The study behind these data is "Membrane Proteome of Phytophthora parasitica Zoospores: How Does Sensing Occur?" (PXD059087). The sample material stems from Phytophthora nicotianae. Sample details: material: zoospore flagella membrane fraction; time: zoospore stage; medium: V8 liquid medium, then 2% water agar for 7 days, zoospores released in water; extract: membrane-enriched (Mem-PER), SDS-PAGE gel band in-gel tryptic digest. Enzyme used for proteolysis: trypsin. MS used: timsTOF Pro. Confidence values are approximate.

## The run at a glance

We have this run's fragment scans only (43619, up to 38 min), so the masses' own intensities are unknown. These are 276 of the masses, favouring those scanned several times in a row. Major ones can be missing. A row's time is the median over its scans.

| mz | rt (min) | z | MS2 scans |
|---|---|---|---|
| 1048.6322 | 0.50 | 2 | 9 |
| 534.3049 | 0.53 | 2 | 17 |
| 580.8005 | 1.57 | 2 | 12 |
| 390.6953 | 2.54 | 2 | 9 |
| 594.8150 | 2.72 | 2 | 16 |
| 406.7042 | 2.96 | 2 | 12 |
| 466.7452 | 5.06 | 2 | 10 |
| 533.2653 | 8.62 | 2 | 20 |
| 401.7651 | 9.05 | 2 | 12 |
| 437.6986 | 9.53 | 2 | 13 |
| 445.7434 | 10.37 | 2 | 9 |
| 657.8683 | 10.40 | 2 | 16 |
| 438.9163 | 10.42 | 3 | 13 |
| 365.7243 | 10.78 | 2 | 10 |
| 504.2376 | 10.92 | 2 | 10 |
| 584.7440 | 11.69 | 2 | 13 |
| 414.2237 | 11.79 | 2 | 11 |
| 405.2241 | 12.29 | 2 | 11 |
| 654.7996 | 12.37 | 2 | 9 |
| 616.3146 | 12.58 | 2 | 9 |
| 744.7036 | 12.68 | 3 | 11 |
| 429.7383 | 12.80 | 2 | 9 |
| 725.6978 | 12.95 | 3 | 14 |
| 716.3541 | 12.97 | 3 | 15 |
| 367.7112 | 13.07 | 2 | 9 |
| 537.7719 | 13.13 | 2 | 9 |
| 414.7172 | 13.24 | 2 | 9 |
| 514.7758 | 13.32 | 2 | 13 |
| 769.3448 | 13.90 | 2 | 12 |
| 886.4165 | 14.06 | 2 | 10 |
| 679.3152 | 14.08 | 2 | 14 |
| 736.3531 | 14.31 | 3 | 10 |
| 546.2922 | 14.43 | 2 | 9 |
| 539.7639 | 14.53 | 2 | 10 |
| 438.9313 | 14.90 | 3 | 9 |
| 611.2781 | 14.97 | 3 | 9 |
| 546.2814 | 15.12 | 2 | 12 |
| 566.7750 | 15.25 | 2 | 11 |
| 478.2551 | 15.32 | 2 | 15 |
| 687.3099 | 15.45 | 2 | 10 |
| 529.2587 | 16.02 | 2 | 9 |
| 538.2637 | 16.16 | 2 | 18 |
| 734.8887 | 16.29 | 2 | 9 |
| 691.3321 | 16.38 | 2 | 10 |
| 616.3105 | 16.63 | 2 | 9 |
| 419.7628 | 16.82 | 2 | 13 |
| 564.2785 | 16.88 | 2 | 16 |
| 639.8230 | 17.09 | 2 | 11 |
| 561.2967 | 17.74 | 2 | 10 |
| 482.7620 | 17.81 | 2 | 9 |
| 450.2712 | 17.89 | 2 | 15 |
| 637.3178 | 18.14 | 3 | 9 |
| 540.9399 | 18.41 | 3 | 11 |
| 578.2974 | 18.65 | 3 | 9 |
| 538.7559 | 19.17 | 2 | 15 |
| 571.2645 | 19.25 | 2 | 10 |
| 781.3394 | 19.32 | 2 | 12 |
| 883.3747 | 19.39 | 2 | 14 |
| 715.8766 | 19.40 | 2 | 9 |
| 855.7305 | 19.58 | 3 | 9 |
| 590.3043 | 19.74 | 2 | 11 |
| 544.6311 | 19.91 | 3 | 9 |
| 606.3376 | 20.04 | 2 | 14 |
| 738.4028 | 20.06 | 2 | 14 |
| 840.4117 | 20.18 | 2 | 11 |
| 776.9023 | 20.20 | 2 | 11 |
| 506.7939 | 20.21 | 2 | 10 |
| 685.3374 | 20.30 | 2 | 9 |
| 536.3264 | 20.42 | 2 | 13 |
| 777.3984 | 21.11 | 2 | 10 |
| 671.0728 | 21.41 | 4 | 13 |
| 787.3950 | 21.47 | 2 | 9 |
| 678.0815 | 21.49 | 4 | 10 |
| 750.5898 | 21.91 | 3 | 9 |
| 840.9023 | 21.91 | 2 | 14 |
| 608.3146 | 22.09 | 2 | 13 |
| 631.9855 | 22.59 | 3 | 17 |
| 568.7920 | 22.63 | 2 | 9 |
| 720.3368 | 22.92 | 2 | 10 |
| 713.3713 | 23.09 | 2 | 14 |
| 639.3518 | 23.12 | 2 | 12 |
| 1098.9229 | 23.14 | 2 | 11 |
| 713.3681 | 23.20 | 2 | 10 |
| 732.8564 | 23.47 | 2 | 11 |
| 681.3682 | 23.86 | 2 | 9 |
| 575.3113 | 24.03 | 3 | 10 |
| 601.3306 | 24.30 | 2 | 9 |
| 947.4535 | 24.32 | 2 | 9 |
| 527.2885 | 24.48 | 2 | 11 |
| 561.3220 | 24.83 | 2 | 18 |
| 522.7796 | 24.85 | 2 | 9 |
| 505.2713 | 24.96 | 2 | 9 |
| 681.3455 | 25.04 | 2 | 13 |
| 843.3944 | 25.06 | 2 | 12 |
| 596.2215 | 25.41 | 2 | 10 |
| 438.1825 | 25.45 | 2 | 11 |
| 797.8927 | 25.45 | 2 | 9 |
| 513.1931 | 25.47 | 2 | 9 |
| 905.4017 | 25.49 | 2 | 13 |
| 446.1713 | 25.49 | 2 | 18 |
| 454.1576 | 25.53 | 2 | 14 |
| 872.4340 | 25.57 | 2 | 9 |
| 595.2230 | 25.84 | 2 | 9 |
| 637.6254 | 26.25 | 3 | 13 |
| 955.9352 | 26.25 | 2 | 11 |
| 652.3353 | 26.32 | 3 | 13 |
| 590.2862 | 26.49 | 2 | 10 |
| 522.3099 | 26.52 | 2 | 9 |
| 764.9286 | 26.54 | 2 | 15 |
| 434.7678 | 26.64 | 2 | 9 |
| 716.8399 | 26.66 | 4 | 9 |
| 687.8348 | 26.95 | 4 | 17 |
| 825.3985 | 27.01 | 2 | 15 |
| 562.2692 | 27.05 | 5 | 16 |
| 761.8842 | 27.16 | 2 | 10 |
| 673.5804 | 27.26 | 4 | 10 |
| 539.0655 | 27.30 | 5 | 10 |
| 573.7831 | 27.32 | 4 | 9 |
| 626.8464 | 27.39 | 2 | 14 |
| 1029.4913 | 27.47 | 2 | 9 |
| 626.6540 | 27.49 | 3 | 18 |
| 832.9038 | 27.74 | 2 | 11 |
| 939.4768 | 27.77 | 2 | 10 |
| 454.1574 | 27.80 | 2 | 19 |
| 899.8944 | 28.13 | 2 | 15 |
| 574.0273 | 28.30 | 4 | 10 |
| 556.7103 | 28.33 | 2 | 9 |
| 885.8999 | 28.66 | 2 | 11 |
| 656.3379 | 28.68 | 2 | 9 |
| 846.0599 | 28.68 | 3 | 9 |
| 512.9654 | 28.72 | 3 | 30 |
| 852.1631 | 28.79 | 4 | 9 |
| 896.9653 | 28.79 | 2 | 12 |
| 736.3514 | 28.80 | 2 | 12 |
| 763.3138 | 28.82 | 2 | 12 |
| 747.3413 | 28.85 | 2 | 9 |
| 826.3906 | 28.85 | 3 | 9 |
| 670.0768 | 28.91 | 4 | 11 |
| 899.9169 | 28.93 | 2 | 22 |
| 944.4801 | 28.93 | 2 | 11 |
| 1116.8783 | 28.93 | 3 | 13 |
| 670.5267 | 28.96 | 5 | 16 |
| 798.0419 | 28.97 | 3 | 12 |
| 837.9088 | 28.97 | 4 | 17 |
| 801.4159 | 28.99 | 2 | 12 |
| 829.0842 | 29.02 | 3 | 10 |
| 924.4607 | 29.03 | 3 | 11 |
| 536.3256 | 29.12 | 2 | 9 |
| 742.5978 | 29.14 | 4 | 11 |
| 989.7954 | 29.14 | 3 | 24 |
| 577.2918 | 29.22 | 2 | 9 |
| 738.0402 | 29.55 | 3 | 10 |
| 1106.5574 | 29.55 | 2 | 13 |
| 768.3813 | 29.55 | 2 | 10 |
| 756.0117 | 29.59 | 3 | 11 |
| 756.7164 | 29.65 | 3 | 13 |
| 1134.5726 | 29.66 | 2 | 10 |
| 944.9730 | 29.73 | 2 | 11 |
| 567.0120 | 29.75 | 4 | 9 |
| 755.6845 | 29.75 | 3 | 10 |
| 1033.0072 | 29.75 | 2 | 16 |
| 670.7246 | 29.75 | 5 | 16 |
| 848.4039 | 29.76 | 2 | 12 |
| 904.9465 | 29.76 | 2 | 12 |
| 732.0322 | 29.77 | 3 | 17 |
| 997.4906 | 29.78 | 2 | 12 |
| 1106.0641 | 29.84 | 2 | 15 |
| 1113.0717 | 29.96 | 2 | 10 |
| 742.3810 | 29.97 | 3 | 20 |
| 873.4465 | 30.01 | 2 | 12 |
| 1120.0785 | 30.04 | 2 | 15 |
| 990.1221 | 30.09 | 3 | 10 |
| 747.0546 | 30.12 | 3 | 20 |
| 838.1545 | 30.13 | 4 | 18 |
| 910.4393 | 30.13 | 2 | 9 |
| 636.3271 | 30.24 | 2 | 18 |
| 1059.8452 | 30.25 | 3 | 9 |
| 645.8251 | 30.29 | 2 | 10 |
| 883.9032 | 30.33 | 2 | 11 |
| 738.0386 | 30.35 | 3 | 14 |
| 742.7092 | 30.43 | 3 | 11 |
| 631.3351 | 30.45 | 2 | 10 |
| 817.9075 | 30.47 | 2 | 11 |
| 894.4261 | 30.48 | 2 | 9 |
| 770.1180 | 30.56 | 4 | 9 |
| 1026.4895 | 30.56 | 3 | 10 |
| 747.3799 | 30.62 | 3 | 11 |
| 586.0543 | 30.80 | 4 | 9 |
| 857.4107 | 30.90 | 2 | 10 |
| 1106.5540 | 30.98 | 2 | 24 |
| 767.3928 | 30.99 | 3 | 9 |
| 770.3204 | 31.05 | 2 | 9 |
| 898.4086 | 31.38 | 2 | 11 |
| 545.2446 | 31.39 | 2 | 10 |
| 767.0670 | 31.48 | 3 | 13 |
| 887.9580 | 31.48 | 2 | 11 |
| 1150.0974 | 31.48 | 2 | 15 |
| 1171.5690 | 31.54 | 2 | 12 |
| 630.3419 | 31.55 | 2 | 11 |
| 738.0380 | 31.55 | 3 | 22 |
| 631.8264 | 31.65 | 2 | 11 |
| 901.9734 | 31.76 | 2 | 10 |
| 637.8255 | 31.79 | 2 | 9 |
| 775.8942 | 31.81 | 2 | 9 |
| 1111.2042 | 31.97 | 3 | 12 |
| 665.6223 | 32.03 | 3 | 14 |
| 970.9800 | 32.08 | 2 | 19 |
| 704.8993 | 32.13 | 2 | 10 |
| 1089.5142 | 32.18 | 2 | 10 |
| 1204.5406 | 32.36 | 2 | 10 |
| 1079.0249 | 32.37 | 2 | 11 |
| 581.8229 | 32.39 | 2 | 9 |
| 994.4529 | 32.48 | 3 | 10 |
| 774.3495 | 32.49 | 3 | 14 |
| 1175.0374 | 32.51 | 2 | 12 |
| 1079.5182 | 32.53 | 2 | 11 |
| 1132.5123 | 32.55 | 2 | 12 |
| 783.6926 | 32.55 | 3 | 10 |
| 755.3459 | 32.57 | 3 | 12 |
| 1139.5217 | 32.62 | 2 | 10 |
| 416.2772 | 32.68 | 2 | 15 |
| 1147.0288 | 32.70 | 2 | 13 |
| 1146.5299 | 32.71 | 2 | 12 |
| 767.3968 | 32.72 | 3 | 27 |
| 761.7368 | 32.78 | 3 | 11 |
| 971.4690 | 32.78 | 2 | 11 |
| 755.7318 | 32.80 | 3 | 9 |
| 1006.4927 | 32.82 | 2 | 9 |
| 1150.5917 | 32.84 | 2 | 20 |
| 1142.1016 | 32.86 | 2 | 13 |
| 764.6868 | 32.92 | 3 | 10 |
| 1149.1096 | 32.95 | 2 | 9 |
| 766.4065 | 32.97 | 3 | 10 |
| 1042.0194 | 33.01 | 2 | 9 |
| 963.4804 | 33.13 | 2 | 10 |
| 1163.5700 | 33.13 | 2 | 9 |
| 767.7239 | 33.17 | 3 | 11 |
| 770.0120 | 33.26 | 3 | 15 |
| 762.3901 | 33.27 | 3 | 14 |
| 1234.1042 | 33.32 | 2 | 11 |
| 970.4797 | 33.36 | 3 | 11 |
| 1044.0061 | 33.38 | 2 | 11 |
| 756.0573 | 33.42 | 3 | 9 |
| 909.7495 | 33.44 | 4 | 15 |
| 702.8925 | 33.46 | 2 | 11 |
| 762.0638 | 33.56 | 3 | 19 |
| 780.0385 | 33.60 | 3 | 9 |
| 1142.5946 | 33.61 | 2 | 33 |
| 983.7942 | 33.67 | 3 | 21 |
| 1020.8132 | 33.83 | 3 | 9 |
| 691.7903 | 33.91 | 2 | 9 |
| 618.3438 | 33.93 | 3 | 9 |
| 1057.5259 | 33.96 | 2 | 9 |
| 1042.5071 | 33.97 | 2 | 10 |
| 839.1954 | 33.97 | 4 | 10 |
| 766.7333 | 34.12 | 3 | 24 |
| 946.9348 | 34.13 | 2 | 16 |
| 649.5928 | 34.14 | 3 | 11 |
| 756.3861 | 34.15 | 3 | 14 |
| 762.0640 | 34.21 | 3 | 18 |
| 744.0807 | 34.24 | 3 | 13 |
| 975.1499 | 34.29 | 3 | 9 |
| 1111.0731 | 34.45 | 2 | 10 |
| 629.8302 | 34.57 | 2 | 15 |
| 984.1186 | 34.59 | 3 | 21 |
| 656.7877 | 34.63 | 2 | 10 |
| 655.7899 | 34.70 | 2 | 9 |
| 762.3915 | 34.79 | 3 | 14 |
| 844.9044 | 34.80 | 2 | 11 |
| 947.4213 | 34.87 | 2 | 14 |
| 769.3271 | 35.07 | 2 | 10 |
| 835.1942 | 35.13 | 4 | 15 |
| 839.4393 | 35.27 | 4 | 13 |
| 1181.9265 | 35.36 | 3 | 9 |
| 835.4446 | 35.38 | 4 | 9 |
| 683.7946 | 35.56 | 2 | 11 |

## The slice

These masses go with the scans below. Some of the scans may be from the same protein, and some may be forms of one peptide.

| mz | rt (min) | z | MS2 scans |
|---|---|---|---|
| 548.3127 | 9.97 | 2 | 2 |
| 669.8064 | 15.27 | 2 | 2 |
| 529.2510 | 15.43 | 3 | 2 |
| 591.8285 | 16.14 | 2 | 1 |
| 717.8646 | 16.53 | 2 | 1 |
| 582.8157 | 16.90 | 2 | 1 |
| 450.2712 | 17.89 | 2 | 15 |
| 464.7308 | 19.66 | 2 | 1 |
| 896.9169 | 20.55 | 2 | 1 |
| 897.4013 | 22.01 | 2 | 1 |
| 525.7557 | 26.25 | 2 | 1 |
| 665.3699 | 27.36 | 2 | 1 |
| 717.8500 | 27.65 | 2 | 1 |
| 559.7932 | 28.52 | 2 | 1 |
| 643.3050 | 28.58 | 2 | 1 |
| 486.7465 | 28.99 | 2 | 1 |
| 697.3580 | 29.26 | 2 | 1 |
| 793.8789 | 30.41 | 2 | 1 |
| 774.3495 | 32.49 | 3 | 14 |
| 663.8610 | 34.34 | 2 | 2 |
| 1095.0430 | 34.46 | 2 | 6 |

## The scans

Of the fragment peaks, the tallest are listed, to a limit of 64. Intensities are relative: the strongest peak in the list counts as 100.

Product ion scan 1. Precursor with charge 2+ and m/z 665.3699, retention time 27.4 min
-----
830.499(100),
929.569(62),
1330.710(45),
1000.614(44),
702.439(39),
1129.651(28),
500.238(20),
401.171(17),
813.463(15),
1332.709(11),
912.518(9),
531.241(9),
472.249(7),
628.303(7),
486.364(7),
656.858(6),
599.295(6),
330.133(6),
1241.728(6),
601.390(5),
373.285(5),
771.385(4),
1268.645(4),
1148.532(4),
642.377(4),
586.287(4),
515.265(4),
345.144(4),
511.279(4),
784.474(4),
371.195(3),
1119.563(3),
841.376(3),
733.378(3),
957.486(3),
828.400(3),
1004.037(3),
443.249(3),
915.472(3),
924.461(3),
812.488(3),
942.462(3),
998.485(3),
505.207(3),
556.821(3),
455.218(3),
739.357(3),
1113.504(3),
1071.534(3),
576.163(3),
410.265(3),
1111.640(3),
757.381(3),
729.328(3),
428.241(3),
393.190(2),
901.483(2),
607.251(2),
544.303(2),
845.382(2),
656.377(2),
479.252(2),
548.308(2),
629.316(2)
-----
Leading candidate: AEEAVQTDILLK (0.99)
Protein: Actin-related protein 2 (AM587_10014439, W2KRM5)
Peaks accounted for:
-----
830.499(100) (y7),
929.569(62) (y8),
1330.710(45) (?),
1000.614(44) (y9),
702.439(39) (y6),
1129.651(28) (y10),
500.238(20) (b5),
401.171(17) (b4),
813.463(15) (y7-NH3),
1332.709(11) (?),
912.518(9) (?),
531.241(9) (?),
472.249(7) (?),
628.303(7) (b6),
486.364(7) (y4),
656.858(6) (prec-NH3 2+),
599.295(6) (?),
330.133(6) (b3),
1241.728(6) (?),
601.390(5) (y5),
373.285(5) (y3),
771.385(4) (?),
1268.645(4) (?),
1148.532(4) (?),
642.377(4) (?),
586.287(4) (?),
515.265(4) (?),
345.144(4) (internal QTD),
511.279(4) (?),
784.474(4) (?),
371.195(3) (?),
1119.563(3) (?),
841.376(3) (?),
733.378(3) (?),
957.486(3) (?),
828.400(3) (?),
1004.037(3) (?),
443.249(3) (internal TDIL),
915.472(3) (?),
924.461(3) (?),
812.488(3) (y7-H2O),
942.462(3) (?),
998.485(3) (?),
505.207(3) (?),
556.821(3) (y10-NH3 2+),
455.218(3) (?),
739.357(3) (?),
1113.504(3) (?),
1071.534(3) (?),
576.163(3) (?),
410.265(3) (?),
1111.640(3) (y10-H2O),
757.381(3) (?),
729.328(3) (b7),
428.241(3) (?),
393.190(2) (?),
901.483(2) (?),
607.251(2) (?),
544.303(2) (?),
845.382(2) (?),
656.377(2) (?),
479.252(2) (?),
548.308(2) (?),
629.316(2) (?)
-----

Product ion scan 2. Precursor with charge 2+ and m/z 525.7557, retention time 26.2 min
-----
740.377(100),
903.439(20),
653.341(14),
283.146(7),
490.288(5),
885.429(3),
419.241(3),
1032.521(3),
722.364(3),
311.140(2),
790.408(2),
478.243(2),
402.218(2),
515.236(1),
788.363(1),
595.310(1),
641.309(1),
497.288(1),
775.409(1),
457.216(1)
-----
Leading candidate: FYSYARPF (0.99)
Protein: Desumoylating isopeptidase 1 (AM587_10017584, A0A0W8D708)
Peaks accounted for:
-----
740.377(100) (y6),
903.439(20) (y7),
653.341(14) (y5),
283.146(7) (a2),
490.288(5) (?),
885.429(3) (b7),
419.241(3) (y3),
1032.521(3) (?),
722.364(3) (y6-H2O),
311.140(2) (b2),
790.408(2) (?),
478.243(2) (internal SYAR),
402.218(2) (y3-NH3),
515.236(1) (?),
788.363(1) (?),
595.310(1) (?),
641.309(1) (?),
497.288(1) (?),
775.409(1) (?),
457.216(1) (?)
-----

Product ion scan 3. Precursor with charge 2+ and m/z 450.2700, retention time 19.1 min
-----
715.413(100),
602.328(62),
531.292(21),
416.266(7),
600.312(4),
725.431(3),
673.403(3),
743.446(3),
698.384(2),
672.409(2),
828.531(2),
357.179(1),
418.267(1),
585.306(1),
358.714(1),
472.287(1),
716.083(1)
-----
Leading candidate: AILADIQR (0.95)
Protein: t-SNARE coiled-coil homology domain-containing protein (AM587_10007779, A0A0W8D186)
Peaks accounted for:
-----
715.413(100) (y6),
602.328(62) (y5),
531.292(21) (y4),
416.266(7) (y3),
600.312(4) (?),
725.431(3) (b7),
673.403(3) (?),
743.446(3) (?),
698.384(2) (y6-NH3),
672.409(2) (?),
828.531(2) (?),
357.179(1) (internal DIQ),
418.267(1) (?),
585.306(1) (y5-NH3),
358.714(1) (?),
472.287(1) (?),
716.083(1) (?)
-----

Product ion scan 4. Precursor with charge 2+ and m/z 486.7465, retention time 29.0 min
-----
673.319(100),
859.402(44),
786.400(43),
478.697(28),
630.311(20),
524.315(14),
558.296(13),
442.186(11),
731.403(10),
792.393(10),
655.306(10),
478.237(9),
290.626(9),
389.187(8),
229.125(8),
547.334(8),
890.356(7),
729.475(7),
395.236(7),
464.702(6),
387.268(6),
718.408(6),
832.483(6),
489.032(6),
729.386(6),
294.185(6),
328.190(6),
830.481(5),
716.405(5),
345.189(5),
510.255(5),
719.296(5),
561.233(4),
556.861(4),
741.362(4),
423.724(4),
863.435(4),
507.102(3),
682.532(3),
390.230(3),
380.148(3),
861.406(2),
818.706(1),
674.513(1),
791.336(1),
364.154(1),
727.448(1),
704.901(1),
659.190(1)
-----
Leading candidate: LWDYTFK (0.99)
Protein: Actin-related protein 2 (AM587_10014439, W2KRM5)
Peaks accounted for:
-----
673.319(100) (y5),
859.402(44) (y6),
786.400(43) (?),
478.697(28) (?),
630.311(20) (?),
524.315(14) (?),
558.296(13) (y4),
442.186(11) (?),
731.403(10) (?),
792.393(10) (?),
655.306(10) (y5-H2O),
478.237(9) (prec-NH3 2+),
290.626(9) (?),
389.187(8) (?),
229.125(8) (?),
547.334(8) (?),
890.356(7) (?),
729.475(7) (?),
395.236(7) (y3),
464.702(6) (?),
387.268(6) (?),
718.408(6) (?),
832.483(6) (?),
489.032(6) (?),
729.386(6) (?),
294.185(6) (y2),
328.190(6) (?),
830.481(5) (?),
716.405(5) (?),
345.189(5) (?),
510.255(5) (?),
719.296(5) (?),
561.233(4) (?),
556.861(4) (?),
741.362(4) (?),
423.724(4) (?),
863.435(4) (?),
507.102(3) (?),
682.532(3) (?),
390.230(3) (?),
380.148(3) (internal DYT),
861.406(2) (?),
818.706(1) (?),
674.513(1) (?),
791.336(1) (?),
364.154(1) (?),
727.448(1) (?),
704.901(1) (?),
659.190(1) (?)
-----

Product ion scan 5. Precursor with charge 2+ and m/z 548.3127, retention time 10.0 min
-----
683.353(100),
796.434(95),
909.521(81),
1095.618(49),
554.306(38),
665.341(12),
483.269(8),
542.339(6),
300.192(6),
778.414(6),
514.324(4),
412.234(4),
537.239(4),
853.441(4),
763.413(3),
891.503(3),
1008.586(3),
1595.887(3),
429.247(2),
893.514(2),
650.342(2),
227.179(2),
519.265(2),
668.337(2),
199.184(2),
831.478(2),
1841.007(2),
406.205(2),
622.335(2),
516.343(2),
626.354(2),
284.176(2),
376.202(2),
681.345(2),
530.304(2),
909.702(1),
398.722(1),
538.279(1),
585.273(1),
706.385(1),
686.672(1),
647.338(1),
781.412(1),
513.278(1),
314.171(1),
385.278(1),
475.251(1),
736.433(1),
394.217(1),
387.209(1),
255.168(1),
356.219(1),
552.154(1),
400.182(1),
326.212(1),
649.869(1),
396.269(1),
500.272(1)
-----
Leading candidate: SVLIEAAQHK (0.99)
Protein: Desumoylating isopeptidase 1 (AM587_10017584, A0A0W8D708)
Peaks accounted for:
-----
683.353(100) (y6),
796.434(95) (y7),
909.521(81) (y8),
1095.618(49) (prec),
554.306(38) (y5),
665.341(12) (y6-H2O),
483.269(8) (y4),
542.339(6) (?),
300.192(6) (b3),
778.414(6) (y7-H2O),
514.324(4) (?),
412.234(4) (y3),
537.239(4) (?),
853.441(4) (?),
763.413(3) (?),
891.503(3) (y8-H2O),
1008.586(3) (y9),
1595.887(3) (?),
429.247(2) (?),
893.514(2) (?),
650.342(2) (?),
227.179(2) (?),
519.265(2) (?),
668.337(2) (?),
199.184(2) (?),
831.478(2) (?),
1841.007(2) (?),
406.205(2) (?),
622.335(2) (?),
516.343(2) (?),
626.354(2) (?),
284.176(2) (y2),
376.202(2) (?),
681.345(2) (?),
530.304(2) (?),
909.702(1) (?),
398.722(1) (y7 2+),
538.279(1) (?),
585.273(1) (?),
706.385(1) (?),
686.672(1) (?),
647.338(1) (?),
781.412(1) (?),
513.278(1) (?),
314.171(1) (internal IEA),
385.278(1) (?),
475.251(1) (b9 2+),
736.433(1) (?),
394.217(1) (?),
387.209(1) (?),
255.168(1) (?),
356.219(1) (internal LIE),
552.154(1) (?),
400.182(1) (internal EAAQ),
326.212(1) (?),
649.869(1) (?),
396.269(1) (?),
500.272(1) (?)
-----

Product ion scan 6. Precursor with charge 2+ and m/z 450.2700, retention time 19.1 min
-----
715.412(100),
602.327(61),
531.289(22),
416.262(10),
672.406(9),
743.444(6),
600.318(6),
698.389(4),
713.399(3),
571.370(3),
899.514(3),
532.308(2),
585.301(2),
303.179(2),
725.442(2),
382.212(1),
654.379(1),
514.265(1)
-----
The same precursor as scan 3 and at about the same time. Recurring here: that scan's y3, y4, y5 and y6.
Leading candidate: AILADIQR (0.98)
Protein: t-SNARE coiled-coil homology domain-containing protein (AM587_10007779, A0A0W8D186)
Peaks accounted for:
-----
715.412(100) (y6),
602.327(61) (y5),
531.289(22) (y4),
416.262(10) (y3),
672.406(9) (?),
743.444(6) (?),
600.318(6) (?),
698.389(4) (y6-NH3),
713.399(3) (?),
571.370(3) (?),
899.514(3) (?),
532.308(2) (?),
585.301(2) (y5-NH3),
303.179(2) (y2),
725.442(2) (?),
382.212(1) (?),
654.379(1) (?),
514.265(1) (y4-NH3)
-----

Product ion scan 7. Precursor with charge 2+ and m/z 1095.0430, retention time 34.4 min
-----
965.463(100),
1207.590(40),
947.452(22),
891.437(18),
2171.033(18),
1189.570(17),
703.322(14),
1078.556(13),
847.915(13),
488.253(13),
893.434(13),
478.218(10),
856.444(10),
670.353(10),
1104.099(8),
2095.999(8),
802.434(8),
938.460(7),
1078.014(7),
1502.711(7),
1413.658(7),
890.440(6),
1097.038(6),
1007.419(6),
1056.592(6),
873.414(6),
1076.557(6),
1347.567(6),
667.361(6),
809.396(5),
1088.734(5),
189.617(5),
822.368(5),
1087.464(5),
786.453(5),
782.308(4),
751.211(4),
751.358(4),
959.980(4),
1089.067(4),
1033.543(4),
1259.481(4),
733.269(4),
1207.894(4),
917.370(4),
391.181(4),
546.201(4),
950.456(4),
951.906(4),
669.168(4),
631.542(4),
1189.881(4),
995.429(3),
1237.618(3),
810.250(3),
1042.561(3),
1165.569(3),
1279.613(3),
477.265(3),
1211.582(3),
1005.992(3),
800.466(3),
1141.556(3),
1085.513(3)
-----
Leading candidate: MLNEELQQQAIMIDGLGER as its M+1 isotope (0.45); QWLHEIDRYAC(+57.02)ENVNKL as its M+1 isotope (0.10); MLN(+0.98)EELQQQAIMIDGLGER (0.10)
Protein: t-SNARE coiled-coil homology domain-containing protein (AM587_10007779, A0A0W8D186), if the peptide is right
Peaks accounted for (best match):
-----
965.463(100) (?),
1207.590(40) (?),
947.452(22) (?),
891.437(18) (y8 13C),
2171.033(18) (?),
1189.570(17) (?),
703.322(14) (?),
1078.556(13) (?),
847.915(13) (?),
488.253(13) (?),
893.434(13) (?),
478.218(10) (?),
856.444(10) (?),
670.353(10) (?),
1104.099(8) (?),
2095.999(8) (?),
802.434(8) (?),
938.460(7) (?),
1078.014(7) (?),
1502.711(7) (?),
1413.658(7) (?),
890.440(6) (y8),
1097.038(6) (?),
1007.419(6) (?),
1056.592(6) (?),
873.414(6) (y8-NH3),
1076.557(6) (?),
1347.567(6) (?),
667.361(6) (?),
809.396(5) (?),
1088.734(5) (?),
189.617(5) (?),
822.368(5) (?),
1087.464(5) (?),
786.453(5) (?),
782.308(4) (?),
751.211(4) (?),
751.358(4) (?),
959.980(4) (?),
1089.067(4) (?),
1033.543(4) (?),
1259.481(4) (?),
733.269(4) (?),
1207.894(4) (?),
917.370(4) (?),
391.181(4) (?),
546.201(4) (?),
950.456(4) (?),
951.906(4) (?),
669.168(4) (?),
631.542(4) (?),
1189.881(4) (?),
995.429(3) (?),
1237.618(3) (?),
810.250(3) (?),
1042.561(3) (?),
1165.569(3) (?),
1279.613(3) (?),
477.265(3) (?),
1211.582(3) (?),
1005.992(3) (?),
800.466(3) (?),
1141.556(3) (?),
1085.513(3) (?)
-----

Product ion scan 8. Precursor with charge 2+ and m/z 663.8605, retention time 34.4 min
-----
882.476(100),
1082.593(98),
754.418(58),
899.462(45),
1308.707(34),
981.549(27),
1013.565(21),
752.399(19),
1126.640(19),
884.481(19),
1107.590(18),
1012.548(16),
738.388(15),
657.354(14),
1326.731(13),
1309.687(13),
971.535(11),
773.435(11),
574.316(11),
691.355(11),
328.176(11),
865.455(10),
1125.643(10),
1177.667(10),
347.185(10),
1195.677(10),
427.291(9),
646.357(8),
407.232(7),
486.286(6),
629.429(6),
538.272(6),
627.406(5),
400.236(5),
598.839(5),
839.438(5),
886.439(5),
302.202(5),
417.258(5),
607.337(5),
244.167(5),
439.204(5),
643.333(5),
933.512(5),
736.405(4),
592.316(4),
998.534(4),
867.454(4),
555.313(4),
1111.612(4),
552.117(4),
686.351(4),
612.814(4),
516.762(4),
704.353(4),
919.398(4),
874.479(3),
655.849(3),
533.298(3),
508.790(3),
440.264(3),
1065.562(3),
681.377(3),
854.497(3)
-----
Leading candidate: MLTVQSIFYPK (0.99)
Protein: Desumoylating isopeptidase 1 (AM587_10017584, A0A0W8D708)
Peaks accounted for:
-----
882.476(100) (y7),
1082.593(98) (y9),
754.418(58) (y6),
899.462(45) (?),
1308.707(34) (?),
981.549(27) (y8),
1013.565(21) (?),
752.399(19) (?),
1126.640(19) (?),
884.481(19) (?),
1107.590(18) (?),
1012.548(16) (?),
738.388(15) (?),
657.354(14) (?),
1326.731(13) (?),
1309.687(13) (?),
971.535(11) (?),
773.435(11) (b7),
574.316(11) (?),
691.355(11) (?),
328.176(11) (?),
865.455(10) (y7-NH3),
1125.643(10) (?),
1177.667(10) (y10-H2O),
347.185(10) (?),
1195.677(10) (y10),
427.291(9) (?),
646.357(8) (?),
407.232(7) (y3),
486.286(6) (?),
629.429(6) (?),
538.272(6) (?),
627.406(5) (?),
400.236(5) (?),
598.839(5) (?),
839.438(5) (?),
886.439(5) (?),
302.202(5) (?),
417.258(5) (?),
607.337(5) (?),
244.167(5) (y2),
439.204(5) (?),
643.333(5) (?),
933.512(5) (?),
736.405(4) (y6-H2O),
592.316(4) (?),
998.534(4) (?),
867.454(4) (?),
555.313(4) (?),
1111.612(4) (?),
552.117(4) (?),
686.351(4) (?),
612.814(4) (?),
516.762(4) (?),
704.353(4) (?),
919.398(4) (?),
874.479(3) (?),
655.849(3) (?),
533.298(3) (?),
508.790(3) (?),
440.264(3) (?),
1065.562(3) (?),
681.377(3) (?),
854.497(3) (?)
-----
Probably mixed in: SIILFYNLSQK (2+, m/z 663.38): 427.291 = b4 | 752.399 = y6 | 899.462 = y7 | 1012.548 = y8 | 1125.643 = y9

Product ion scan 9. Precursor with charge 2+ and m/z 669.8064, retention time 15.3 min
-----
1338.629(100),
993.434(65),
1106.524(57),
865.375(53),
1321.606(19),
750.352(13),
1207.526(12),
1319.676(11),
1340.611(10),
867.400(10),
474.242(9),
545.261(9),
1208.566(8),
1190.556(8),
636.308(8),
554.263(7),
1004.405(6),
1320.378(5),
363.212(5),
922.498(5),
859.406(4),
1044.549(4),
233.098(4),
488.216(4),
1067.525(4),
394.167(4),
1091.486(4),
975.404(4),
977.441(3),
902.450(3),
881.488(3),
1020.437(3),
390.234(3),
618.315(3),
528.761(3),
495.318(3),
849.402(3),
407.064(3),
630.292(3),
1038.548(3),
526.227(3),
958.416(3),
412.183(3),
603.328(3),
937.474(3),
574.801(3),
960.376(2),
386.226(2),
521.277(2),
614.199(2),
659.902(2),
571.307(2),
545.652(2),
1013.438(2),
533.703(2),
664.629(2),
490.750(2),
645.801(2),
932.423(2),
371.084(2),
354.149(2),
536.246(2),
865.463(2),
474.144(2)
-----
Leading candidate: MTLQDNDMAATK (0.99)
Protein: t-SNARE coiled-coil homology domain-containing protein (AM587_10007779, A0A0W8D186)
Peaks accounted for:
-----
1338.629(100) (?),
993.434(65) (y9),
1106.524(57) (y10),
865.375(53) (y8),
1321.606(19) (?),
750.352(13) (y7),
1207.526(12) (?),
1319.676(11) (?),
1340.611(10) (?),
867.400(10) (?),
474.242(9) (b4),
545.261(9) (y10-NH3 2+),
1208.566(8) (?),
1190.556(8) (y11-NH3),
636.308(8) (y6),
554.263(7) (?),
1004.405(6) (?),
1320.378(5) (?),
363.212(5) (?),
922.498(5) (?),
859.406(4) (?),
1044.549(4) (?),
233.098(4) (b2),
488.216(4) (y9-H2O 2+),
1067.525(4) (?),
394.167(4) (?),
1091.486(4) (?),
975.404(4) (?),
977.441(3) (?),
902.450(3) (?),
881.488(3) (?),
1020.437(3) (b9),
390.234(3) (y4),
618.315(3) (?),
528.761(3) (?),
495.318(3) (?),
849.402(3) (?),
407.064(3) (?),
630.292(3) (?),
1038.548(3) (?),
526.227(3) (?),
958.416(3) (?),
412.183(3) (?),
603.328(3) (?),
937.474(3) (?),
574.801(3) (?),
960.376(2) (?),
386.226(2) (?),
521.277(2) (y5),
614.199(2) (?),
659.902(2) (?),
571.307(2) (?),
545.652(2) (?),
1013.438(2) (?),
533.703(2) (?),
664.629(2) (?),
490.750(2) (?),
645.801(2) (?),
932.423(2) (?),
371.084(2) (?),
354.149(2) (?),
536.246(2) (?),
865.463(2) (?),
474.144(2) (?)
-----

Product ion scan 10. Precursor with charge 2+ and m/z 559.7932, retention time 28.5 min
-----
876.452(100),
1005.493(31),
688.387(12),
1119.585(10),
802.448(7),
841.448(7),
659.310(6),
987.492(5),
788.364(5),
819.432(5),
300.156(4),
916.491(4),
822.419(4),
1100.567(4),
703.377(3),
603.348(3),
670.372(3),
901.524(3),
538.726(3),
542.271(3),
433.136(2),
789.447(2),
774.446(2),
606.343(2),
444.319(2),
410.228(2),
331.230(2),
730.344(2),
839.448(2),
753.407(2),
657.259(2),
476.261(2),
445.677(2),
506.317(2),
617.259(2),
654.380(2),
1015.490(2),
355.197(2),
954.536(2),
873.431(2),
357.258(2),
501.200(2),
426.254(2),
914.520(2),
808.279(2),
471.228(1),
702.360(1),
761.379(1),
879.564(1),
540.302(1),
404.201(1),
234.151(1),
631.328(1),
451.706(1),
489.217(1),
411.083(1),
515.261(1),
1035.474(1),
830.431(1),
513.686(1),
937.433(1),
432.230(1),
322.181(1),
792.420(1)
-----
Leading candidate: LEGMEDLIAK (0.99)
Protein: Dynein gamma chain, flagellar outer arm (L914_00386, W2P7N4)
Peaks accounted for:
-----
876.452(100) (y8),
1005.493(31) (y9),
688.387(12) (y6),
1119.585(10) (?),
802.448(7) (?),
841.448(7) (?),
659.310(6) (?),
987.492(5) (y9-H2O),
788.364(5) (?),
819.432(5) (y7),
300.156(4) (b3),
916.491(4) (?),
822.419(4) (?),
1100.567(4) (?),
703.377(3) (?),
603.348(3) (?),
670.372(3) (y6-H2O),
901.524(3) (?),
538.726(3) (?),
542.271(3) (?),
433.136(2) (?),
789.447(2) (?),
774.446(2) (?),
606.343(2) (?),
444.319(2) (y4),
410.228(2) (?),
331.230(2) (y3),
730.344(2) (?),
839.448(2) (?),
753.407(2) (?),
657.259(2) (b6-H2O),
476.261(2) (?),
445.677(2) (?),
506.317(2) (?),
617.259(2) (?),
654.380(2) (?),
1015.490(2) (?),
355.197(2) (?),
954.536(2) (?),
873.431(2) (?),
357.258(2) (?),
501.200(2) (?),
426.254(2) (?),
914.520(2) (?),
808.279(2) (?),
471.228(1) (?),
702.360(1) (?),
761.379(1) (?),
879.564(1) (?),
540.302(1) (?),
404.201(1) (?),
234.151(1) (?),
631.328(1) (?),
451.706(1) (?),
489.217(1) (?),
411.083(1) (?),
515.261(1) (?),
1035.474(1) (?),
830.431(1) (?),
513.686(1) (?),
937.433(1) (?),
432.230(1) (?),
322.181(1) (?),
792.420(1) (?)
-----

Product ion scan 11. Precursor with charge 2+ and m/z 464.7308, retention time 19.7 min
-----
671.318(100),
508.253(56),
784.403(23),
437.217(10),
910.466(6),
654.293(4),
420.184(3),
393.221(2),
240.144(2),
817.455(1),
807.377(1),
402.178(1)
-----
Leading candidate: GSLYAFDR (0.99)
Protein: Desumoylating isopeptidase 1 (AM587_10017584, A0A0W8D708)
Peaks accounted for:
-----
671.318(100) (y5),
508.253(56) (y4),
784.403(23) (y6),
437.217(10) (y3),
910.466(6) (?),
654.293(4) (y5-NH3),
420.184(3) (y3-NH3),
393.221(2) (?),
240.144(2) (?),
817.455(1) (?),
807.377(1) (?),
402.178(1) (?)
-----

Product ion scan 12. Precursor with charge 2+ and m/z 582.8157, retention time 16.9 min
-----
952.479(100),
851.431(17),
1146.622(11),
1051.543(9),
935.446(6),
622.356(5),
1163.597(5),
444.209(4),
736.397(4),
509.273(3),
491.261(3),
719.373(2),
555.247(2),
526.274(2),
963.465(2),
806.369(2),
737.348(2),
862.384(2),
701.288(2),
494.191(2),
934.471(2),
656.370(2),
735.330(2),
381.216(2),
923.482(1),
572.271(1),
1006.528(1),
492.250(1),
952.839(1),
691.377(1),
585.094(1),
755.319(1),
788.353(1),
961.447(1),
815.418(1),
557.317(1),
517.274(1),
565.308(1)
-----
Leading candidate: IVTDNLQYAK (0.99)
Protein: Nop domain-containing protein (L916_15560, W2IDV1)
Peaks accounted for:
-----
952.479(100) (y8),
851.431(17) (y7),
1146.622(11) (?),
1051.543(9) (y9),
935.446(6) (y8-NH3),
622.356(5) (y5),
1163.597(5) (?),
444.209(4) (internal TDNL),
736.397(4) (y6),
509.273(3) (y4),
491.261(3) (y4-H2O),
719.373(2) (y6-NH3),
555.247(2) (?),
526.274(2) (y9 2+),
963.465(2) (?),
806.369(2) (?),
737.348(2) (?),
862.384(2) (?),
701.288(2) (?),
494.191(2) (?),
934.471(2) (y8-H2O),
656.370(2) (b6),
735.330(2) (?),
381.216(2) (y3),
923.482(1) (?),
572.271(1) (?),
1006.528(1) (?),
492.250(1) (y4-NH3),
952.839(1) (?),
691.377(1) (?),
585.094(1) (?),
755.319(1) (?),
788.353(1) (?),
961.447(1) (?),
815.418(1) (?),
557.317(1) (?),
517.274(1) (y9-H2O 2+),
565.308(1) (?)
-----

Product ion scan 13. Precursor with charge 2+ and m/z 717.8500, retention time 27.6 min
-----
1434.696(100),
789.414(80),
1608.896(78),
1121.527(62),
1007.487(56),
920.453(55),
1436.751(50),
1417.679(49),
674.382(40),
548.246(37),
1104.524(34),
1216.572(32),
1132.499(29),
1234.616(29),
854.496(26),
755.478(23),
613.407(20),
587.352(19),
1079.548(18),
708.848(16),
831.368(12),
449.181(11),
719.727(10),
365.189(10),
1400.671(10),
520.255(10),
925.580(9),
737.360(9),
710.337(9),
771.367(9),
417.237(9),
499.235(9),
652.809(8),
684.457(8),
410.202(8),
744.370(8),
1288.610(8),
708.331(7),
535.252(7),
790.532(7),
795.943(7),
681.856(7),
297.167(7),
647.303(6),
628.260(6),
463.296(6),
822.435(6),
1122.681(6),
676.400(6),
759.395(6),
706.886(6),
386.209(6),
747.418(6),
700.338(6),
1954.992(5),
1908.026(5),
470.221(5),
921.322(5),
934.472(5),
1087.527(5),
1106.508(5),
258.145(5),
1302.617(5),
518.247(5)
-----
Leading candidate: EALNSMDSGLELR (0.99)
Protein: Dynein gamma chain, flagellar outer arm (L914_00386, W2P7N4)
Peaks accounted for:
-----
1434.696(100) (prec),
789.414(80) (y7),
1608.896(78) (?),
1121.527(62) (y10),
1007.487(56) (y9),
920.453(55) (y8),
1436.751(50) (?),
1417.679(49) (?),
674.382(40) (y6),
548.246(37) (?),
1104.524(34) (?),
1216.572(32) (?),
1132.499(29) (?),
1234.616(29) (y11),
854.496(26) (?),
755.478(23) (?),
613.407(20) (?),
587.352(19) (y5),
1079.548(18) (?),
708.848(16) (prec-H2O 2+),
831.368(12) (?),
449.181(11) (?),
719.727(10) (?),
365.189(10) (?),
1400.671(10) (?),
520.255(10) (?),
925.580(9) (?),
737.360(9) (?),
710.337(9) (?),
771.367(9) (?),
417.237(9) (?),
499.235(9) (?),
652.809(8) (?),
684.457(8) (?),
410.202(8) (b4-H2O),
744.370(8) (?),
1288.610(8) (y12-NH3),
708.331(7) (?),
535.252(7) (?),
790.532(7) (?),
795.943(7) (?),
681.856(7) (?),
297.167(7) (?),
647.303(6) (?),
628.260(6) (?),
463.296(6) (?),
822.435(6) (?),
1122.681(6) (?),
676.400(6) (?),
759.395(6) (?),
706.886(6) (?),
386.209(6) (y7-H2O 2+),
747.418(6) (?),
700.338(6) (?),
1954.992(5) (?),
1908.026(5) (?),
470.221(5) (?),
921.322(5) (?),
934.472(5) (?),
1087.527(5) (?),
1106.508(5) (?),
258.145(5) (internal SGL),
1302.617(5) (?),
518.247(5) (?)
-----

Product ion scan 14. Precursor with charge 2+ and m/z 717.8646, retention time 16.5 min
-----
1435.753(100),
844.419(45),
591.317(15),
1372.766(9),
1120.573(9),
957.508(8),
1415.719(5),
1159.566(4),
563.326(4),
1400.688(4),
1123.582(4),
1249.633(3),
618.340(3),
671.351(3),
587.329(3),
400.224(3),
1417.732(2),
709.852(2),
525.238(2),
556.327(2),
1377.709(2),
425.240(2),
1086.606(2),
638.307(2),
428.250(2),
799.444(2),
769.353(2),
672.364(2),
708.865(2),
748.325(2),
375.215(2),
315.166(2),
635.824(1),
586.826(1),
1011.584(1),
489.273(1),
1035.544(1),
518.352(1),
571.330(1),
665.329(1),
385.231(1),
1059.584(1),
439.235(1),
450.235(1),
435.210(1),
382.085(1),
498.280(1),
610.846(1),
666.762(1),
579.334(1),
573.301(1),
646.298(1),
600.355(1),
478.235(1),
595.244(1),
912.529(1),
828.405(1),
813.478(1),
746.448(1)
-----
Leading candidate: GKEYLPENLDTR (0.90)
Protein: Desumoylating isopeptidase 1 (AM587_10017584, A0A0W8D708)
Peaks accounted for:
-----
1435.753(100) (?),
844.419(45) (y7),
591.317(15) (b5),
1372.766(9) (?),
1120.573(9) (y9),
957.508(8) (y8),
1415.719(5) (?),
1159.566(4) (b10),
563.326(4) (a5),
1400.688(4) (?),
1123.582(4) (?),
1249.633(3) (y10),
618.340(3) (?),
671.351(3) (b6-NH3),
587.329(3) (?),
400.224(3) (?),
1417.732(2) (?),
709.852(2) (?),
525.238(2) (?),
556.327(2) (?),
1377.709(2) (y11),
425.240(2) (?),
1086.606(2) (?),
638.307(2) (?),
428.250(2) (?),
799.444(2) (?),
769.353(2) (?),
672.364(2) (?),
708.865(2) (prec-H2O 2+),
748.325(2) (?),
375.215(2) (?),
315.166(2) (b3),
635.824(1) (?),
586.826(1) (?),
1011.584(1) (?),
489.273(1) (?),
1035.544(1) (?),
518.352(1) (?),
571.330(1) (?),
665.329(1) (?),
385.231(1) (?),
1059.584(1) (?),
439.235(1) (?),
450.235(1) (a4),
435.210(1) (?),
382.085(1) (?),
498.280(1) (?),
610.846(1) (?),
666.762(1) (?),
579.334(1) (?),
573.301(1) (b5-H2O),
646.298(1) (?),
600.355(1) (?),
478.235(1) (b4),
595.244(1) (?),
912.529(1) (?),
828.405(1) (?),
813.478(1) (?),
746.448(1) (?)
-----

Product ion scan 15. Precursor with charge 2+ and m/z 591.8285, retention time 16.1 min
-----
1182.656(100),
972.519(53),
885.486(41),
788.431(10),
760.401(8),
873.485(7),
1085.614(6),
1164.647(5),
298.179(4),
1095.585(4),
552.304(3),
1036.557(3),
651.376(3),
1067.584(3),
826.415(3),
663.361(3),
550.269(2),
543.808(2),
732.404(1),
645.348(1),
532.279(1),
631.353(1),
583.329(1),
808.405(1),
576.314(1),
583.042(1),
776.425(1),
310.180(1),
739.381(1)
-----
Leading candidate: no reliable match

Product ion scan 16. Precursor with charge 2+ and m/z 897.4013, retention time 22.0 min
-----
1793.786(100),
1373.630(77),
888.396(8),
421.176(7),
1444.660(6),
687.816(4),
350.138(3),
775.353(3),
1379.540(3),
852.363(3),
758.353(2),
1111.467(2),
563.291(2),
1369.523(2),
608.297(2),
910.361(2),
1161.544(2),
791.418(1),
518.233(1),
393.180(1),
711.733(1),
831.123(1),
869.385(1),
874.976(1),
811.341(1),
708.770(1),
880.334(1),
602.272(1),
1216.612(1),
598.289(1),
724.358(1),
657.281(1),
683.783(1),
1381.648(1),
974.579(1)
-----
Leading candidate: YDAAPN(+0.98)GDLTQEDIDR (0.85)
Protein: Desumoylating isopeptidase 1 (AM587_10017584, A0A0W8D708)
Peaks accounted for:
-----
1793.786(100) (prec),
1373.630(77) (y12),
888.396(8) (prec-H2O 2+),
421.176(7) (b4),
1444.660(6) (y13),
687.816(4) (?),
350.138(3) (b3),
775.353(3) (y6),
1379.540(3) (?),
852.363(3) (?),
758.353(2) (y14 2+),
1111.467(2) (?),
563.291(2) (?),
1369.523(2) (?),
608.297(2) (?),
910.361(2) (?),
1161.544(2) (y10),
791.418(1) (?),
518.233(1) (b5),
393.180(1) (a4),
711.733(1) (?),
831.123(1) (?),
869.385(1) (?),
874.976(1) (?),
811.341(1) (?),
708.770(1) (?),
880.334(1) (?),
602.272(1) (?),
1216.612(1) (?),
598.289(1) (?),
724.358(1) (?),
657.281(1) (?),
683.783(1) (?),
1381.648(1) (?),
974.579(1) (?)
-----

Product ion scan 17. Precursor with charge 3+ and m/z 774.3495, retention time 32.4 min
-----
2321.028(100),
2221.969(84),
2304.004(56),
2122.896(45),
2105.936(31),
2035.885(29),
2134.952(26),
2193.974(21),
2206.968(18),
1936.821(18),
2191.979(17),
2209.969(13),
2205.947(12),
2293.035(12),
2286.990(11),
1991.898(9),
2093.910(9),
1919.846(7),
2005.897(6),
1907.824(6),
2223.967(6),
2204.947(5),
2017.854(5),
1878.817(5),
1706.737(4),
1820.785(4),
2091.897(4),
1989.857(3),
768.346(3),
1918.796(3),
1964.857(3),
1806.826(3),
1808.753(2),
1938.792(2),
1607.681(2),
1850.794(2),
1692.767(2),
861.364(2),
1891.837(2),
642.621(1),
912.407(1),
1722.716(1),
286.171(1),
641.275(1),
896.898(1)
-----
Leading candidate: unknown

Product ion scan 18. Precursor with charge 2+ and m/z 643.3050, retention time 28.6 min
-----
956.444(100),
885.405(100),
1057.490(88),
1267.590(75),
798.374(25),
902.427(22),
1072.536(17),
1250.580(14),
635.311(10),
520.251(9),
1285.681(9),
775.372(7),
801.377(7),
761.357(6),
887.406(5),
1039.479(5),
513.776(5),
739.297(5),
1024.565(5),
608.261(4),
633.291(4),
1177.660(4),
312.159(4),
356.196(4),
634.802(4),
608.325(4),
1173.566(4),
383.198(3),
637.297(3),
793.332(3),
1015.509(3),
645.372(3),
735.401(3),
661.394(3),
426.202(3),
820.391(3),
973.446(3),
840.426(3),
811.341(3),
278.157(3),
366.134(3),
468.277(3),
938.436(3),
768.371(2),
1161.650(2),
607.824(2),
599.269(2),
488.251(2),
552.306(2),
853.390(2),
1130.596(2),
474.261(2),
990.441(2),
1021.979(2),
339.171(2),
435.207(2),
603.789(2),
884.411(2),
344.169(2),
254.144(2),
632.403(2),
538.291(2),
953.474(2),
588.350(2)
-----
Leading candidate: DLTASYDLEMK (0.99)
Protein: t-SNARE coiled-coil homology domain-containing protein (AM587_10007779, A0A0W8D186)
Peaks accounted for:
-----
956.444(100) (y8),
885.405(100) (y7),
1057.490(88) (y9),
1267.590(75) (?),
798.374(25) (y6),
902.427(22) (?),
1072.536(17) (?),
1250.580(14) (?),
635.311(10) (y5),
520.251(9) (y9-H2O 2+),
1285.681(9) (?),
775.372(7) (?),
801.377(7) (?),
761.357(6) (?),
887.406(5) (?),
1039.479(5) (y9-H2O),
513.776(5) (?),
739.297(5) (?),
1024.565(5) (?),
608.261(4) (?),
633.291(4) (b6-H2O),
1177.660(4) (?),
312.159(4) (b3-H2O),
356.196(4) (?),
634.802(4) (?),
608.325(4) (?),
1173.566(4) (?),
383.198(3) (b4-H2O),
637.297(3) (?),
793.332(3) (?),
1015.509(3) (?),
645.372(3) (?),
735.401(3) (?),
661.394(3) (?),
426.202(3) (?),
820.391(3) (?),
973.446(3) (?),
840.426(3) (?),
811.341(3) (?),
278.157(3) (y2),
366.134(3) (internal SYD),
468.277(3) (?),
938.436(3) (y8-H2O),
768.371(2) (?),
1161.650(2) (?),
607.824(2) (?),
599.269(2) (?),
488.251(2) (?),
552.306(2) (?),
853.390(2) (?),
1130.596(2) (?),
474.261(2) (?),
990.441(2) (b9-H2O),
1021.979(2) (?),
339.171(2) (?),
435.207(2) (?),
603.789(2) (?),
884.411(2) (?),
344.169(2) (?),
254.144(2) (?),
632.403(2) (?),
538.291(2) (?),
953.474(2) (?),
588.350(2) (?)
-----
Probably mixed in: LTGITTYFADGK (2+, m/z 643.84): 801.377 = y7 | 902.427 = y8 | 1015.509 = y9 | 1072.536 = y10

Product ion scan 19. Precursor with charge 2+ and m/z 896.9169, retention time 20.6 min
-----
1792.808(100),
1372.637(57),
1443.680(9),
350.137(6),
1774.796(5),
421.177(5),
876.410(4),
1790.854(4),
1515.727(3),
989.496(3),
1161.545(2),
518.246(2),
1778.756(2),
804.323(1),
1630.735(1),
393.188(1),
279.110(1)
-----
Compared with scan 16, this peptide measures about 0.97 Da lighter. Recurring here: that scan's b3, b4 and y10. Moved by the same mass: scan 16's y12 to 1372.637, y13 to 1443.680.
Leading candidate: YDAAPNGDLTQEDIDR (0.90)
Protein: Desumoylating isopeptidase 1 (AM587_10017584, A0A0W8D708)
Peaks accounted for:
-----
1792.808(100) (prec),
1372.637(57) (y12),
1443.680(9) (y13),
350.137(6) (b3),
1774.796(5) (?),
421.177(5) (b4),
876.410(4) (y7),
1790.854(4) (?),
1515.727(3) (?),
989.496(3) (y8),
1161.545(2) (y10),
518.246(2) (?),
1778.756(2) (?),
804.323(1) (b8),
1630.735(1) (?),
393.188(1) (?),
279.110(1) (?)
-----

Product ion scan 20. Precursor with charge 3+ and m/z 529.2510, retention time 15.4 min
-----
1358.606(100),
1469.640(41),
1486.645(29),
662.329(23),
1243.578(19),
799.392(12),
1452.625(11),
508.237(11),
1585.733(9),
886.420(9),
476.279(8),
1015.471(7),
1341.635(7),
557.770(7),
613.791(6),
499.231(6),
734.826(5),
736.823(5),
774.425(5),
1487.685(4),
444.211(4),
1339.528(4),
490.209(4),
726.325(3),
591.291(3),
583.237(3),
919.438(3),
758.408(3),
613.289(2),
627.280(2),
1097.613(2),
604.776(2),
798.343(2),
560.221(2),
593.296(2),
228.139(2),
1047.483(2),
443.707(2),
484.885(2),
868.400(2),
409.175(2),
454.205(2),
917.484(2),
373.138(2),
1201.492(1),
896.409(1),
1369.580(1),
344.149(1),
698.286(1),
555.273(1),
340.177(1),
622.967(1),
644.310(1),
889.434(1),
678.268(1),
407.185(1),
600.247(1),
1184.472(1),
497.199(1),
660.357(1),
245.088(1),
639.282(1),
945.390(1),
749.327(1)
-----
Leading candidate: VQDEVESHADGMLR (0.99)
Protein: Desumoylating isopeptidase 1 (AM587_10017584, A0A0W8D708)
Peaks accounted for:
-----
1358.606(100) (y12),
1469.640(41) (y13-NH3),
1486.645(29) (y13),
662.329(23) (y6),
1243.578(19) (y11),
799.392(12) (y7),
1452.625(11) (?),
508.237(11) (y9 2+),
1585.733(9) (prec),
886.420(9) (y8),
476.279(8) (?),
1015.471(7) (y9),
1341.635(7) (?),
557.770(7) (y10 2+),
613.791(6) (?),
499.231(6) (y9-H2O 2+),
734.826(5) (y13-H2O 2+),
736.823(5) (?),
774.425(5) (?),
1487.685(4) (?),
444.211(4) (?),
1339.528(4) (?),
490.209(4) (?),
726.325(3) (?),
591.291(3) (y5),
583.237(3) (?),
919.438(3) (?),
758.408(3) (?),
613.289(2) (y11-H2O 2+),
627.280(2) (?),
1097.613(2) (?),
604.776(2) (?),
798.343(2) (?),
560.221(2) (?),
593.296(2) (?),
228.139(2) (?),
1047.483(2) (?),
443.707(2) (y8 2+),
484.885(2) (?),
868.400(2) (y8-H2O),
409.175(2) (?),
454.205(2) (?),
917.484(2) (?),
373.138(2) (internal QDE),
1201.492(1) (?),
896.409(1) (?),
1369.580(1) (?),
344.149(1) (?),
698.286(1) (?),
555.273(1) (?),
340.177(1) (?),
622.967(1) (?),
644.310(1) (y6-H2O),
889.434(1) (?),
678.268(1) (?),
407.185(1) (?),
600.247(1) (?),
1184.472(1) (?),
497.199(1) (?),
660.357(1) (?),
245.088(1) (?),
639.282(1) (?),
945.390(1) (?),
749.327(1) (?)
-----

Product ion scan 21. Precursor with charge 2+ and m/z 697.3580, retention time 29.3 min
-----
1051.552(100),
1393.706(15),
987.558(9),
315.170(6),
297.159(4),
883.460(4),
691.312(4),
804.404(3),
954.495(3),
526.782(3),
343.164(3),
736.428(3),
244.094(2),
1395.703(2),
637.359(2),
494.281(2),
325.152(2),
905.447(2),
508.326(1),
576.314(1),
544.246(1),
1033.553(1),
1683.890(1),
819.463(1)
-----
Leading candidate: EGGVPAM(+15.99)VEFLTK (0.99)
Protein: Desumoylating isopeptidase 1 (AM587_10017584, A0A0W8D708)
Peaks accounted for:
-----
1051.552(100) (y9),
1393.706(15) (prec),
987.558(9) (y9-CH4SO),
315.170(6) (a4),
297.159(4) (?),
883.460(4) (y7),
691.312(4) (internal PAM(+15.99)VEF),
804.404(3) (?),
954.495(3) (y8),
526.782(3) (?),
343.164(3) (b4),
736.428(3) (y6),
244.094(2) (b3),
1395.703(2) (?),
637.359(2) (y5),
494.281(2) (?),
325.152(2) (b4-H2O),
905.447(2) (?),
508.326(1) (?),
576.314(1) (?),
544.246(1) (internal PAM(+15.99)VE),
1033.553(1) (y9-H2O),
1683.890(1) (?),
819.463(1) (y7-CH4SO)
-----

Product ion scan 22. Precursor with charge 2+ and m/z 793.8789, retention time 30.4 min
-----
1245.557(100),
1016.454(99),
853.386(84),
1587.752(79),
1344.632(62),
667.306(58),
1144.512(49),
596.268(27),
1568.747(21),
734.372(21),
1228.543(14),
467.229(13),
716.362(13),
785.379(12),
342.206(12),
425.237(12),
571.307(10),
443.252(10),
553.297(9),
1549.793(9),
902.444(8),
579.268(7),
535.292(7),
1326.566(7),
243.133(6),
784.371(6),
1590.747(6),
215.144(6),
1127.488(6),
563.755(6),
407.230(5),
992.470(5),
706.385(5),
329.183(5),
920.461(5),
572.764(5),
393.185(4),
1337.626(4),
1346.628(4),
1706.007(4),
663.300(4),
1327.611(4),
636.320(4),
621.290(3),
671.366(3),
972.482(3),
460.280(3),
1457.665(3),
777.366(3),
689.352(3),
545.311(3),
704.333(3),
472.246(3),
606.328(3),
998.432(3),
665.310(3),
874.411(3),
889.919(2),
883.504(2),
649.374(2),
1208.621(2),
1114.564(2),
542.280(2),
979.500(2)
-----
Leading candidate: EIVTQYWAEYER (0.99)
Protein: t-SNARE coiled-coil homology domain-containing protein (AM587_10007779, A0A0W8D186)
Peaks accounted for:
-----
1245.557(100) (y9),
1016.454(99) (y7),
853.386(84) (y6),
1587.752(79) (?),
1344.632(62) (y10),
667.306(58) (y5),
1144.512(49) (y8),
596.268(27) (y4),
1568.747(21) (?),
734.372(21) (b6),
1228.543(14) (y9-NH3),
467.229(13) (y3),
716.362(13) (b6-H2O),
785.379(12) (prec-NH3 2+),
342.206(12) (b3),
425.237(12) (b4-H2O),
571.307(10) (b5),
443.252(10) (b4),
553.297(9) (b5-H2O),
1549.793(9) (?),
902.444(8) (b7-H2O),
579.268(7) (?),
535.292(7) (?),
1326.566(7) (?),
243.133(6) (b2),
784.371(6) (?),
1590.747(6) (?),
215.144(6) (?),
1127.488(6) (y8-NH3),
563.755(6) (y8-H2O 2+),
407.230(5) (?),
992.470(5) (?),
706.385(5) (a6),
329.183(5) (internal VTQ),
920.461(5) (b7),
572.764(5) (y8 2+),
393.185(4) (?),
1337.626(4) (?),
1346.628(4) (?),
1706.007(4) (?),
663.300(4) (?),
1327.611(4) (y10-NH3),
636.320(4) (?),
621.290(3) (?),
671.366(3) (?),
972.482(3) (?),
460.280(3) (?),
1457.665(3) (?),
777.366(3) (?),
689.352(3) (?),
545.311(3) (?),
704.333(3) (?),
472.246(3) (?),
606.328(3) (?),
998.432(3) (y7-H2O),
665.310(3) (?),
874.411(3) (?),
889.919(2) (?),
883.504(2) (?),
649.374(2) (?),
1208.621(2) (?),
1114.564(2) (?),
542.280(2) (?),
979.500(2) (?)
-----

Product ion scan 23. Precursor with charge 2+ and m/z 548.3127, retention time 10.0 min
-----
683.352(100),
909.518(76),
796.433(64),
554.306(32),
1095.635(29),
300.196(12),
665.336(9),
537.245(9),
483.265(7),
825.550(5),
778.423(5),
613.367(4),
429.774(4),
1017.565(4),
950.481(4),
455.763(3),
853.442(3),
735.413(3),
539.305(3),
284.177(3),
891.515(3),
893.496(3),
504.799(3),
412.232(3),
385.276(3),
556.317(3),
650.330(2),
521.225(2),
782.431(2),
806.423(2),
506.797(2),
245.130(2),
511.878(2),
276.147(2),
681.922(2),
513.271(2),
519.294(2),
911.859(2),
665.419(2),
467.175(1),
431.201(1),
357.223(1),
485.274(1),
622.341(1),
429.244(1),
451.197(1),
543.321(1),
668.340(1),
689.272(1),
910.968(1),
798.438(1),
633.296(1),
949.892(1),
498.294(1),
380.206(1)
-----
Same precursor as scan 5 and at about the same time. The peaks in common include that scan's b3, y2, y3, y4, y5, y6, y7 and y8.
Leading candidate: SVLIEAAQHK (0.99)
Protein: Desumoylating isopeptidase 1 (AM587_10017584, A0A0W8D708)
Peaks accounted for:
-----
683.352(100) (y6),
909.518(76) (y8),
796.433(64) (y7),
554.306(32) (y5),
1095.635(29) (?),
300.196(12) (b3),
665.336(9) (y6-H2O),
537.245(9) (?),
483.265(7) (y4),
825.550(5) (?),
778.423(5) (y7-H2O),
613.367(4) (b6),
429.774(4) (?),
1017.565(4) (?),
950.481(4) (?),
455.763(3) (?),
853.442(3) (?),
735.413(3) (?),
539.305(3) (prec-H2O 2+),
284.177(3) (y2),
891.515(3) (y8-H2O),
893.496(3) (?),
504.799(3) (y9 2+),
412.232(3) (y3),
385.276(3) (?),
556.317(3) (?),
650.330(2) (?),
521.225(2) (?),
782.431(2) (?),
806.423(2) (?),
506.797(2) (?),
245.130(2) (?),
511.878(2) (?),
276.147(2) (?),
681.922(2) (?),
513.271(2) (?),
519.294(2) (?),
911.859(2) (?),
665.419(2) (?),
467.175(1) (?),
431.201(1) (?),
357.223(1) (?),
485.274(1) (?),
622.341(1) (?),
429.244(1) (?),
451.197(1) (?),
543.321(1) (?),
668.340(1) (?),
689.272(1) (?),
910.968(1) (?),
798.438(1) (?),
633.296(1) (?),
949.892(1) (?),
498.294(1) (?),
380.206(1) (?)
-----

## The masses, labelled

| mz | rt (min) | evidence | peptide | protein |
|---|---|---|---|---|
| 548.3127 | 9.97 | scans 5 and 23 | SVLIEAAQHK | Desumoylating isopeptidase 1 (A0A0W8D708) |
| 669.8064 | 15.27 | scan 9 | MTLQDNDMAATK | t-SNARE coiled-coil homology domain-containing protein (A0A0W8D186) |
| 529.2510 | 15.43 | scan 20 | VQDEVESHADGMLR | Desumoylating isopeptidase 1 (A0A0W8D708) |
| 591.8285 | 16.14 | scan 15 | not assigned | - |
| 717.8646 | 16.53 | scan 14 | GKEYLPENLDTR | Desumoylating isopeptidase 1 (A0A0W8D708) |
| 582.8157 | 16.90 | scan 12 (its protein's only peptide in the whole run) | IVTDNLQYAK | Nop domain-containing protein (W2IDV1) (rests on one peptide) |
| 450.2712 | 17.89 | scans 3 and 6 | AILADIQR | t-SNARE coiled-coil homology domain-containing protein (A0A0W8D186) |
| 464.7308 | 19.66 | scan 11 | GSLYAFDR | Desumoylating isopeptidase 1 (A0A0W8D708) |
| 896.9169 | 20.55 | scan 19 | YDAAPNGDLTQEDIDR | Desumoylating isopeptidase 1 (A0A0W8D708) |
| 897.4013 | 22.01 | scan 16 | YDAAPN(+0.98)GDLTQEDIDR | Desumoylating isopeptidase 1 (A0A0W8D708) |
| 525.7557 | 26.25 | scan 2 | FYSYARPF | Desumoylating isopeptidase 1 (A0A0W8D708) |
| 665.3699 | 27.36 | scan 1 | AEEAVQTDILLK | Actin-related protein 2 (W2KRM5) |
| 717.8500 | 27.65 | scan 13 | EALNSMDSGLELR | Dynein gamma chain, flagellar outer arm (W2P7N4) |
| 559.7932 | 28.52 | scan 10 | LEGMEDLIAK | Dynein gamma chain, flagellar outer arm (W2P7N4) |
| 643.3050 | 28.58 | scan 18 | DLTASYDLEMK | t-SNARE coiled-coil homology domain-containing protein (A0A0W8D186) |
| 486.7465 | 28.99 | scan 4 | LWDYTFK | Actin-related protein 2 (W2KRM5) |
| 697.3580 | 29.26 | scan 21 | EGGVPAM(+15.99)VEFLTK | Desumoylating isopeptidase 1 (A0A0W8D708) |
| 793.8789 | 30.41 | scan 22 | EIVTQYWAEYER | t-SNARE coiled-coil homology domain-containing protein (A0A0W8D186) |
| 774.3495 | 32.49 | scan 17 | not assigned | - |
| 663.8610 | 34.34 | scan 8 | MLTVQSIFYPK | Desumoylating isopeptidase 1 (A0A0W8D708) |
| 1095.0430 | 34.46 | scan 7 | MLNEELQQQAIMIDGLGER as its M+1 isotope (only a guess) | t-SNARE coiled-coil homology domain-containing protein (A0A0W8D186), if the peptide is right |

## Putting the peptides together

- Scans 1 and 4: 2 peptides of Actin-related protein 2 (AM587_10014439, W2KRM5). These scans cover residues 42-53 and 88-94 of its 389 residues.
- Scans 2, 5, 8, 11, 14, 16, 19, 20, 21 and 23: 8 peptides of Desumoylating isopeptidase 1 (AM587_10017584, A0A0W8D708). These scans cover residues 88-99, 377-392, 451-458, 475-482, 486-509, 511-523 and 560-570 of its 1146 residues.
- Scans 3, 6, 9, 18 and 22: 4 peptides of t-SNARE coiled-coil homology domain-containing protein (AM587_10007779, A0A0W8D186). These scans cover residues 52-63, 91-101, 117-128 and 206-213 of its 307 residues. Scan 7 may belong here too.
- Scans 10 and 13: 2 peptides of Dynein gamma chain, flagellar outer arm (L914_00386, W2P7N4). These scans cover residues 170-182 and 485-494 of its 4622 residues.